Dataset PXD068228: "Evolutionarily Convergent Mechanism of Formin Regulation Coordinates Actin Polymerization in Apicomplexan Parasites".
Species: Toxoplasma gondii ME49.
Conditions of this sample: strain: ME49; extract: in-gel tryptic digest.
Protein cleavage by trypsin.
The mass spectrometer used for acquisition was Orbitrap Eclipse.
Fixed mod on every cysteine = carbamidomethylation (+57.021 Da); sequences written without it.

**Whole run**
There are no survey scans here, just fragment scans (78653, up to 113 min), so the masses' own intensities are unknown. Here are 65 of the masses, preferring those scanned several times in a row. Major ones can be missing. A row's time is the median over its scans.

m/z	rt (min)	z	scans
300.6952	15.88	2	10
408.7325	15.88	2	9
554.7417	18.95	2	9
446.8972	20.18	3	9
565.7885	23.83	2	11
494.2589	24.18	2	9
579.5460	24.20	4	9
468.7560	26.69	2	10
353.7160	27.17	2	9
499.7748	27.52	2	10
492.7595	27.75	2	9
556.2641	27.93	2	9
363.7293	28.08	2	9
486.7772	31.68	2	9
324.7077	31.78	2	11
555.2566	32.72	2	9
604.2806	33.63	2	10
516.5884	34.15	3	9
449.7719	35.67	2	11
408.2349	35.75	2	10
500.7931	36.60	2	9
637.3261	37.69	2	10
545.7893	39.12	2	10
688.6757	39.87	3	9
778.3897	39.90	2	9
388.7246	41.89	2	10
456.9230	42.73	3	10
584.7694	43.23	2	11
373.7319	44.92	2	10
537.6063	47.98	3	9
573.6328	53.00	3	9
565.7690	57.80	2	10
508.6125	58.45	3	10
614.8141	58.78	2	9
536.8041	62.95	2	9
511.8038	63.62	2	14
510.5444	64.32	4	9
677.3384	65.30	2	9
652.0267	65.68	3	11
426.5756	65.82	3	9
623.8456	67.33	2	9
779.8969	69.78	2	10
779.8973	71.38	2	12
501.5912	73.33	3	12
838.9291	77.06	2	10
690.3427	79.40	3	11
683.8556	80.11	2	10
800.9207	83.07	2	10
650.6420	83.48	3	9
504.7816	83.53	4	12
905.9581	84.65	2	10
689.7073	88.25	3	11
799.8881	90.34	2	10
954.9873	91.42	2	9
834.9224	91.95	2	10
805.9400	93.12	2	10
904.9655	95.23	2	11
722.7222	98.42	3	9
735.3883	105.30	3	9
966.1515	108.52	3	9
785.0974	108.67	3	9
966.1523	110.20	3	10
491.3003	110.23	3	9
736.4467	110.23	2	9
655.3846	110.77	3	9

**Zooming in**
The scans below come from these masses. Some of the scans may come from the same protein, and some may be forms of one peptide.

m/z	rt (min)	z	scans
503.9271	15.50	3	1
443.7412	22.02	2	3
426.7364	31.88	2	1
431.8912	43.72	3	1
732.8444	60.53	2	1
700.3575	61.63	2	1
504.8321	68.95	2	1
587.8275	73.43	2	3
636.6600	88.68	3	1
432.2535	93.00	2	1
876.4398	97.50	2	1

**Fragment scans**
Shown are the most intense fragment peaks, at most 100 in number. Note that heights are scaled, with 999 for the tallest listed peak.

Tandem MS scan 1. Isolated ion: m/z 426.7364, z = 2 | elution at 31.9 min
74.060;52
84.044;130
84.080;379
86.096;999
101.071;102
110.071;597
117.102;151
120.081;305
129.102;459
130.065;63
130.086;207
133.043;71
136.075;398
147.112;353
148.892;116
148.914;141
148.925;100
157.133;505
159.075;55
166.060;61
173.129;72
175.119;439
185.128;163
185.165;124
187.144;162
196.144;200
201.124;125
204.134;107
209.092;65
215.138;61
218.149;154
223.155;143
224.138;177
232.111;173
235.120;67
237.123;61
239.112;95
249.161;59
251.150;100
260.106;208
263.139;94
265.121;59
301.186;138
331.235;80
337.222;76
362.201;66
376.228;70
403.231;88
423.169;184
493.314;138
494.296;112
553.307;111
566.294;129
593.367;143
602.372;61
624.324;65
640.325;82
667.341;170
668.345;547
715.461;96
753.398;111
Identified fragments:
- 147.112: y1+ +K
- 218.149: y2+ +A
- 331.235: y3+ +L
- 494.296: y4+ +Y
- 593.367: y5+ +V
- 753.398: y6+ +C
- 260.106: b2+ +VC
- 129.102: y1-H2O+
- 130.086: y1-NH3+
- 201.124: y2-NH3+
- 232.111: a2+
- 423.169: internal CVY
- 84.080: imm. K-NH3
- 86.096: imm. L/I
- 133.043: imm. C(cam)
- 136.075: imm. Y
Putative peptide: VCVYLAK
Estimated confidence: 0.99
Alternatives: none

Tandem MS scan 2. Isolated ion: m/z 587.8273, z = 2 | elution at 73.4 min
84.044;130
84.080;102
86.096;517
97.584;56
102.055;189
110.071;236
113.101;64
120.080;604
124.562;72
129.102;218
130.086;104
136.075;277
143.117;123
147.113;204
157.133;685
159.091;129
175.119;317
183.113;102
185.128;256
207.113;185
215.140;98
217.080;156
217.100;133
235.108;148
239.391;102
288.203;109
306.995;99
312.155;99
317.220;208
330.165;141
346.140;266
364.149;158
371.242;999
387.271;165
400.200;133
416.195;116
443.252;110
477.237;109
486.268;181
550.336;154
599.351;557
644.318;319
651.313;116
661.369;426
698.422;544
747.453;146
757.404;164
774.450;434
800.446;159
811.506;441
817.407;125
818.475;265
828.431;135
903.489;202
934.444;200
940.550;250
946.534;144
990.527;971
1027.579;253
Identified fragments:
- 175.119: y1+ +R
- 371.242: y3+ +PV
- 486.268: y4+ +D
- 599.351: y5+ +I
- 698.422: y6+ +V
- 811.506: y7+ +L
- 940.550: y8+ +E
- 1027.579: y9+ +S
- 235.108: b2+ +FS
- 364.149: b3+ +E
- 477.237: b4+ +L
- 217.100: b2-H2O+
- 346.140: b3-H2O+
- 207.113: a2+
- 312.155: internal DPV
- 330.165: internal SEL
- 84.044: imm. E-H2O
- 86.096: imm. L/I
- 102.055: imm. E
- 120.080: imm. F
Putative peptide: FSELVIDPVR
Estimated confidence: 0.99
Alternatives: none

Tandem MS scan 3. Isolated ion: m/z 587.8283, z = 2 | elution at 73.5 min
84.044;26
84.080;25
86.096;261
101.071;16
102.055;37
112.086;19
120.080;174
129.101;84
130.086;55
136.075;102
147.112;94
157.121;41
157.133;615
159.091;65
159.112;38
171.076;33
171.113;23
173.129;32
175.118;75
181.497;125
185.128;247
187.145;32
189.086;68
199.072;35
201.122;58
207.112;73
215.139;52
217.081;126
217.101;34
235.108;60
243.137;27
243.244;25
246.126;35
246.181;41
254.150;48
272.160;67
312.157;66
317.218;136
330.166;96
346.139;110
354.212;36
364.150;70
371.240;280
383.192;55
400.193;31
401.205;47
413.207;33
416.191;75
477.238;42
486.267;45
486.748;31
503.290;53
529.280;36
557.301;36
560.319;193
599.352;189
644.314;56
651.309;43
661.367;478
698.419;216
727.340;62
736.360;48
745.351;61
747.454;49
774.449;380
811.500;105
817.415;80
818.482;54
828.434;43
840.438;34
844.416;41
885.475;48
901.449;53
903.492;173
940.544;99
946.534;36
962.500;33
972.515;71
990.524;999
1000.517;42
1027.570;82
The same precursor as scan 2 and at about the same time. The peaks in common include that scan's y1+, y3+, y4+, y5+, y6+, y7+, y8+ and y9+.
Identified fragments:
- 175.118: y1+ +R
- 371.240: y3+ +PV
- 486.267: y4+ +D
- 599.352: y5+ +I
- 698.419: y6+ +V
- 811.500: y7+ +L
- 940.544: y8+ +E
- 1027.570: y9+ +S
- 235.108: b2+ +FS
- 364.150: b3+ +E
- 477.238: b4+ +L
- 1000.517: b9+
- 354.212: y3-NH3+
- 217.101: b2-H2O+
- 346.139: b3-H2O+
- 207.112: a2+
- 312.157: internal DPV
- 330.166: internal SEL
- 84.044: imm. E-H2O
- 86.096: imm. L/I
- 102.055: imm. E
- 112.086: imm. R-NH3
- 120.080: imm. F
Putative peptide: FSELVIDPVR
Estimated confidence: 0.99
Alternatives: none

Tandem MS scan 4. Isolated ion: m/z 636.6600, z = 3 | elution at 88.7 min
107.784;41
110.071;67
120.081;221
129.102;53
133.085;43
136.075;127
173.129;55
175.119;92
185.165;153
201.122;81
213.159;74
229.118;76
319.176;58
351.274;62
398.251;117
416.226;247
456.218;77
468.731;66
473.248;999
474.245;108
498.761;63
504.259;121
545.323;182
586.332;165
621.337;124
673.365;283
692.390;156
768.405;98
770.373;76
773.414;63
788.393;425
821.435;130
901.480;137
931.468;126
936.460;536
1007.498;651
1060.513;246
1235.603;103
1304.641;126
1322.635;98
Identified fragments:
- 175.119: y1+ +R
- 319.176: y3+ +SG
- 416.226: y4+ +P
- 473.248: y5+ +G
- 586.332: y6+ +L
- 673.365: y7+ +S
- 788.393: y8+ +D
- 901.480: y9+ +L
- 398.251: b3+ +RLQ
- 545.323: b4+ +F
- 692.390: b5+ +F
- 821.435: b6+ +E
- 936.460: b7+ +D
- 468.731: b7++
- 1007.498: b8+ +A
- 504.259: b8++
- 1235.603: b10+ +LD
- 1322.635: b11+ +S
- 456.218: y5-NH3+
- 770.373: y8-H2O+
- 1304.641: b11-H2O+
- 173.129: internal SL-CO
- 201.122: internal SL
- 229.118: internal LD
- 120.081: imm. F
Putative peptide: RLQFFEDALDSLGPSGR
Estimated confidence: 0.99
Alternatives: none

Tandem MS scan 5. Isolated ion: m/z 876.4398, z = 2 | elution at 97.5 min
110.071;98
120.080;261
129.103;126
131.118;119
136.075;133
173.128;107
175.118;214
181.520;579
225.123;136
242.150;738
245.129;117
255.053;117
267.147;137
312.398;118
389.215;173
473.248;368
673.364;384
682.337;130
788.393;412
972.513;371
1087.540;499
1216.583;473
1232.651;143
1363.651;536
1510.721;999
Against scan 4, this peptide measures about 156.09 Da lighter. Recurring here: that scan's y1+, y5+, y7+ and y8+. Shifted by that mass: that scan's b3+ to 242.150 (b2+ here).
Identified fragments:
- 175.118: y1+ +R
- 473.248: y5+
- 673.364: y7+ +SL
- 788.393: y8+ +D
- 972.513: y10+ +AL
- 1087.540: y11+ +D
- 1216.583: y12+ +E
- 1363.651: y13+ +F
- 1510.721: y14+ +F
- 242.150: b2+ +LQ
- 389.215: b3+ +F
- 225.123: b2-NH3+
- 120.080: imm. F
Putative peptide: LQFFEDALDSLGPSGR
Estimated confidence: 0.90
Alternatives: none

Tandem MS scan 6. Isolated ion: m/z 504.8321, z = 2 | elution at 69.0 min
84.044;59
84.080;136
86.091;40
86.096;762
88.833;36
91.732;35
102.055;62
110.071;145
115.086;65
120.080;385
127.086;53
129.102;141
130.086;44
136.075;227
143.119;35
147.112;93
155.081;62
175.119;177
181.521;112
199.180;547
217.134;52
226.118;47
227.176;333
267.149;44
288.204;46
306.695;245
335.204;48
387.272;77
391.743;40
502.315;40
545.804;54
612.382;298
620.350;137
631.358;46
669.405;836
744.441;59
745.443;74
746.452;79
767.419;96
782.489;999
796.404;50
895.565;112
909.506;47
Identified fragments:
- 175.119: y1+ +R
- 288.204: y2+ +I
- 387.272: y3+ +V
- 612.382: y5+ +PQ
- 306.695: y5++
- 669.405: y6+ +G
- 335.204: y6++
- 782.489: y7+ +L
- 391.743: y7++
- 895.565: y8+ +L
- 227.176: b2+ +LL
- 199.180: a2+
- 127.086: internal GP-CO
- 155.081: internal GP
- 226.118: internal PQ
- 84.044: imm. Q-NH3
- 86.096: imm. L/I
Putative peptide: LLLGPQVIR
Estimated confidence: 0.99
Alternatives: none

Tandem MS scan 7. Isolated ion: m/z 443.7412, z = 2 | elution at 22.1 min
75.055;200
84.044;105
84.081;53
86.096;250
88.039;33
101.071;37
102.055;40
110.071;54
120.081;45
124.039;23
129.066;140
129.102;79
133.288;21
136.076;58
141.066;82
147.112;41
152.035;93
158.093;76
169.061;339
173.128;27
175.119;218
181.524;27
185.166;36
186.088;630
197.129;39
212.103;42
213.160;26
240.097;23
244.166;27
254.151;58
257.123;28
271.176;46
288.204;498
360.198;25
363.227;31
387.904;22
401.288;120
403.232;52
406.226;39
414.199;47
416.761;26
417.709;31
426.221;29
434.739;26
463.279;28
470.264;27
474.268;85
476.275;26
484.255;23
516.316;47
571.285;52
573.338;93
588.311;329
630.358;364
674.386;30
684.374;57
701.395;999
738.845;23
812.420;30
Identified fragments:
- 175.119: y1+ +R
- 288.204: y2+ +L
- 401.288: y3+ +L
- 516.316: y4+ +D
- 573.338: y5+ +G
- 630.358: y6+ +G
- 701.395: y7+ +A
- 186.088: b2+ +GQ
- 257.123: b3+ +A
- 271.176: y2-NH3+
- 684.374: y7-NH3+
- 812.420: y8-NH3+
- 406.226: y8-H2O++
- 169.061: b2-NH3+
- 240.097: b3-NH3+
- 158.093: a2+
- 434.739: prec-H2O++
- 129.066: internal AG
- 84.044: imm. Q-NH3
- 86.096: imm. L/I
- 88.039: imm. D
- 101.071: imm. Q
Putative peptide: GQAGGDLLR
Estimated confidence: 0.99
Alternatives: none

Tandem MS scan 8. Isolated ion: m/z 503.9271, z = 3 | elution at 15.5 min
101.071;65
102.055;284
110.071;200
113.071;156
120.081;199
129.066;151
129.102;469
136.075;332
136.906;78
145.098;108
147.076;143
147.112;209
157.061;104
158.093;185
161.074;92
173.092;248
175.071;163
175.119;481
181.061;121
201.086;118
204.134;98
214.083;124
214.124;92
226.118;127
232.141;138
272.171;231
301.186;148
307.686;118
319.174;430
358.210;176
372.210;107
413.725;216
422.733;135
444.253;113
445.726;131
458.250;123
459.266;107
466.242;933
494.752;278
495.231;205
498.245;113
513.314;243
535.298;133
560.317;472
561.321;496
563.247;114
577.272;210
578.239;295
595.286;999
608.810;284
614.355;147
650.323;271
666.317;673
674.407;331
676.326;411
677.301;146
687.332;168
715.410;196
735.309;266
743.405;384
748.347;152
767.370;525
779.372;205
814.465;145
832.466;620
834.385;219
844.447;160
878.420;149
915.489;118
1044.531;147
Identified fragments:
- 175.119: y1+ +R
- 232.141: y2+ +G
- 319.174: y3+ +S
- 466.242: y4+ +F
- 595.286: y5+ +E
- 666.317: y6+ +A
- 767.370: y7+ +T
- 513.314: b4+
- 614.355: b5+ +T
- 307.686: b5++
- 743.405: b6+ +E
- 372.210: b6++
- 844.447: b7+ +T
- 422.733: b7++
- 915.489: b8+ +A
- 458.250: b8++
- 1044.531: b9+ +E
- 158.093: y1-NH3+
- 577.272: y5-H2O+
- 413.725: b7-H2O++
- 715.410: a6+
- 498.245: prec-NH3+++
- 145.098: internal TA-CO
- 173.092: internal TA
- 201.086: internal AE
- 102.055: imm. E
- 120.081: imm. F
Putative peptide: KRVETETAEFSGR
Estimated confidence: 0.99
Alternatives: none

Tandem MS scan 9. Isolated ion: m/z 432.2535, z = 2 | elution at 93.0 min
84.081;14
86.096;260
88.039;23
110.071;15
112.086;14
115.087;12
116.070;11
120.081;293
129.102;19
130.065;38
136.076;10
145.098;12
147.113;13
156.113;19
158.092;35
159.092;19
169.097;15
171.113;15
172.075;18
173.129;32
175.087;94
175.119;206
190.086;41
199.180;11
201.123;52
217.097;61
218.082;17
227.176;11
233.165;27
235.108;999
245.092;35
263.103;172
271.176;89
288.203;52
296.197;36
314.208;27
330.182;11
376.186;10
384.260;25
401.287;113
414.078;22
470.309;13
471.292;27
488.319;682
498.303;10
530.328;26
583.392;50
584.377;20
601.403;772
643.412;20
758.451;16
Identified fragments:
- 175.119: y1+ +R
- 288.203: y2+ +L
- 401.287: y3+ +L
- 488.319: y4+ +S
- 601.403: y5+ +L
- 263.103: b2+ +DF
- 376.186: b3+ +L
- 158.092: y1-NH3+
- 271.176: y2-NH3+
- 384.260: y3-NH3+
- 470.309: y4-H2O+
- 471.292: y4-NH3+
- 583.392: y5-H2O+
- 584.377: y5-NH3+
- 245.092: b2-H2O+
- 88.039: a1+
- 235.108: a2+
- 173.129: internal LS-CO
- 199.180: internal LL-CO
- 201.123: internal LS
- 227.176: internal LL
- 296.197: internal LSL-H2O
- 314.208: internal LSL
- 86.096: imm. L/I
- 112.086: imm. R-NH3
- 120.081: imm. F
Putative peptide: DFLSLLR
Estimated confidence: 0.99
Alternatives: none

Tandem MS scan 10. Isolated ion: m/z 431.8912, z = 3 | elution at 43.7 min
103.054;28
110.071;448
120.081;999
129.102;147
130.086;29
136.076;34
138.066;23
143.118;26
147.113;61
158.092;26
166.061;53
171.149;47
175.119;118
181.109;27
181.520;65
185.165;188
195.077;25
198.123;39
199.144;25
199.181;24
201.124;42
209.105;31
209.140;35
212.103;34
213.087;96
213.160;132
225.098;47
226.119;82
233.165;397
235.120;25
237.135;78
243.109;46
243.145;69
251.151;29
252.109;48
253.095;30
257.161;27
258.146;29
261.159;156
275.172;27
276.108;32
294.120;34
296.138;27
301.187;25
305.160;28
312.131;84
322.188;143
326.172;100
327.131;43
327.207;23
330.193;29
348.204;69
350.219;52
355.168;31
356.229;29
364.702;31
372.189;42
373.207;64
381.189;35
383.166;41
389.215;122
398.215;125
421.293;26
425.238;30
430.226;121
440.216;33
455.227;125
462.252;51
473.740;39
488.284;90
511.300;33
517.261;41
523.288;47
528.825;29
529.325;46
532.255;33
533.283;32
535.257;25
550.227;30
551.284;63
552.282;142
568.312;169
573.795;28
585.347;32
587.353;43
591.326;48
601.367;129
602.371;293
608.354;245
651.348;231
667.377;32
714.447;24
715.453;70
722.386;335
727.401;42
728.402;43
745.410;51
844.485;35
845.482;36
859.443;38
Identified fragments:
- 175.119: y1+ +R
- 322.188: y2+ +F
- 226.119: y3++ +E
- 552.282: y4+ +T
- 651.348: y5+ +V
- 326.172: y5++
- 722.386: y6+ +A
- 859.443: y7+ +H
- 430.226: y7++
- 473.740: y8++ +S
- 517.261: y9++ +S
- 573.795: y10++ +L
- 261.159: b2+ +FL
- 158.092: y1-NH3+
- 305.160: y2-NH3+
- 535.257: y4-NH3+
- 243.145: b2-H2O+
- 233.165: a2+
- 181.109: internal HA-CO
- 201.124: internal LS
- 209.105: internal HA
- 225.098: internal SH
- 294.120: internal SSH-H2O
- 296.138: internal SHA
- 312.131: internal SSH
- 383.166: internal SSHA
- 110.071: imm. H
- 120.081: imm. F
Putative peptide: FLSSHAVTEFR
Estimated confidence: 0.99
Alternatives: none
Another precursor seems to contribute: KNPDLVVLVHPLHNK (4+), giving y1+ 147.113, y3+ 398.215, b4+ 455.227, y4+ 511.300, b5+ 568.312, y5+ 608.354, b6+ 667.377, y6+ 745.410, y7+ 844.485

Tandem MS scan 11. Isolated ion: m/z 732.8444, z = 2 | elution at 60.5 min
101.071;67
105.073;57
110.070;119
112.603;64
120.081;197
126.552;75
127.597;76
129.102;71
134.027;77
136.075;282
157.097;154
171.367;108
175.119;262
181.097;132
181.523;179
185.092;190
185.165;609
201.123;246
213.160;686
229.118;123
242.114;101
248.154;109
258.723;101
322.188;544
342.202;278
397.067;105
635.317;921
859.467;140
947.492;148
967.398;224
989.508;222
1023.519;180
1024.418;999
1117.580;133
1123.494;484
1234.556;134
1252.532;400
Identified fragments:
- 175.119: y1+ +R
- 322.188: y2+ +F
- 635.317: y5+ +PTD
- 967.398: y8+ +GCD
- 1024.418: y9+ +G
- 1123.494: y10+ +V
- 1252.532: y11+ +E
- 213.160: b2+ +LV
- 342.202: b3+ +E
- 185.165: a2+
- 129.102: internal VG-CO
- 157.097: internal VG
- 201.123: internal VE-CO
- 229.118: internal VE
- 120.081: imm. F
Putative peptide: LVEVGGCDPTDFR
Estimated confidence: 0.99
Alternatives: none

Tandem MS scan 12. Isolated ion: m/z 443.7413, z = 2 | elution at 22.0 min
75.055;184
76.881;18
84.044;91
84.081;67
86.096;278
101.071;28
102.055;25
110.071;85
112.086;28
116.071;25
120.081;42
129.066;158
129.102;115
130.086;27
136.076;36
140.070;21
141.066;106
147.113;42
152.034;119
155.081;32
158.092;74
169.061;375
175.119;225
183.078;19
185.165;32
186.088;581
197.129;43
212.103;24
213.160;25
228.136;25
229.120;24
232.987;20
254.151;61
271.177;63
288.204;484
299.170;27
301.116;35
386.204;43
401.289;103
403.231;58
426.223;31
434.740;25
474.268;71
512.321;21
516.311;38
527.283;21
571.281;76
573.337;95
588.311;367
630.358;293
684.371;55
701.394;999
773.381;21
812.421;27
Same precursor as scan 7 and at about the same time. Shared peaks include that scan's b2+, y1+, y2+, y3+, y4+, y5+, y6+ and y7+.
Identified fragments:
- 175.119: y1+ +R
- 288.204: y2+ +L
- 401.289: y3+ +L
- 516.311: y4+ +D
- 573.337: y5+ +G
- 630.358: y6+ +G
- 701.394: y7+ +A
- 186.088: b2+ +GQ
- 271.177: y2-NH3+
- 684.371: y7-NH3+
- 812.421: y8-NH3+
- 169.061: b2-NH3+
- 158.092: a2+
- 434.740: prec-H2O++
- 129.066: internal AG
- 229.120: internal DL
- 301.116: internal AGGD
- 84.044: imm. Q-NH3
- 86.096: imm. L/I
- 101.071: imm. Q
- 112.086: imm. R-NH3
Putative peptide: GQAGGDLLR
Estimated confidence: 0.99
Alternatives: none

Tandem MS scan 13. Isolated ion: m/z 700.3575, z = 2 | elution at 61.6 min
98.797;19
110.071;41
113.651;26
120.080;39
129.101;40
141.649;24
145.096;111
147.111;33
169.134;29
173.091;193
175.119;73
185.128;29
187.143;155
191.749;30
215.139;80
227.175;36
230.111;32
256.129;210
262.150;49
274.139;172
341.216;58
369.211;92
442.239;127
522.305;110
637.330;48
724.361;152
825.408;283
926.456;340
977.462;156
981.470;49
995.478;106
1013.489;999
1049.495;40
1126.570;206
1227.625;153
Identified fragments:
- 175.119: y1+ +R
- 262.150: y2+ +S
- 522.305: y4+ +FL
- 637.330: y5+ +D
- 724.361: y6+ +S
- 825.408: y7+ +T
- 926.456: y8+ +T
- 1013.489: y9+ +S
- 1126.570: y10+ +L
- 1227.625: y11+ +T
- 173.091: b2+ +TA
- 274.139: b3+ +T
- 995.478: y9-H2O+
- 256.129: b3-H2O+
- 369.211: b4-H2O+
- 145.096: a2+
- 187.143: internal TL-CO
- 215.139: internal TL
- 120.080: imm. F
Putative peptide: TATLSTTSDFLSR
Estimated confidence: 0.99
Alternatives: none

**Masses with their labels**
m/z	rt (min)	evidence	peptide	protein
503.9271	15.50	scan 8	KRVETETAEFSGR	Surface antigen repeat-containing protein (S8GRL1)
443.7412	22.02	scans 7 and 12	GQAGGDLLR	Transporter/permease protein, putative (A0A125YPD6)
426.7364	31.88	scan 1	VCVYLAK	Uncharacterized protein (S8F6E9)
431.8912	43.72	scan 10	FLSSHAVTEFR	Surface antigen repeat-containing protein (S8GRL1)
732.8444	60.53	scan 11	LVEVGGCDPTDFR	Uncharacterized protein (S8F6E9)
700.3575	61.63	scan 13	TATLSTTSDFLSR	Surface antigen repeat-containing protein (S8GRL1)
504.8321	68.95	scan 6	LLLGPQVIR	Uncharacterized protein (S8F6E9)
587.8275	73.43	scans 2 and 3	FSELVIDPVR	Transporter/permease protein, putative (A0A125YPD6)
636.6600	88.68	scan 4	RLQFFEDALDSLGPSGR	Surface antigen repeat-containing protein (S8GRL1)
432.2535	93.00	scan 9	DFLSLLR	Uncharacterized protein (S8F6E9)
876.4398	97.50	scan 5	LQFFEDALDSLGPSGR	Surface antigen repeat-containing protein (S8GRL1)

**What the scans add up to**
- Scans 1, 6, 9 and 11: 4 peptides of Uncharacterized protein (TGME49_229620, S8F6E9). These scans cover residues 372-384, 405-411, 836-842 and 909-917 of its 1012 residues.
- Scans 2, 3, 7 and 12: 2 peptides of Transporter/permease protein, putative (TGME49_266750, A0A125YPD6). These scans cover residues 2-10 and 221-230 of its 355 residues.
- Scans 4, 5, 8, 10 and 13: 5 peptides of Surface antigen repeat-containing protein (TGME49_213392, S8GRL1). These scans cover residues 2090-2102, 2155-2184 and 2225-2235 of its 2315 residues.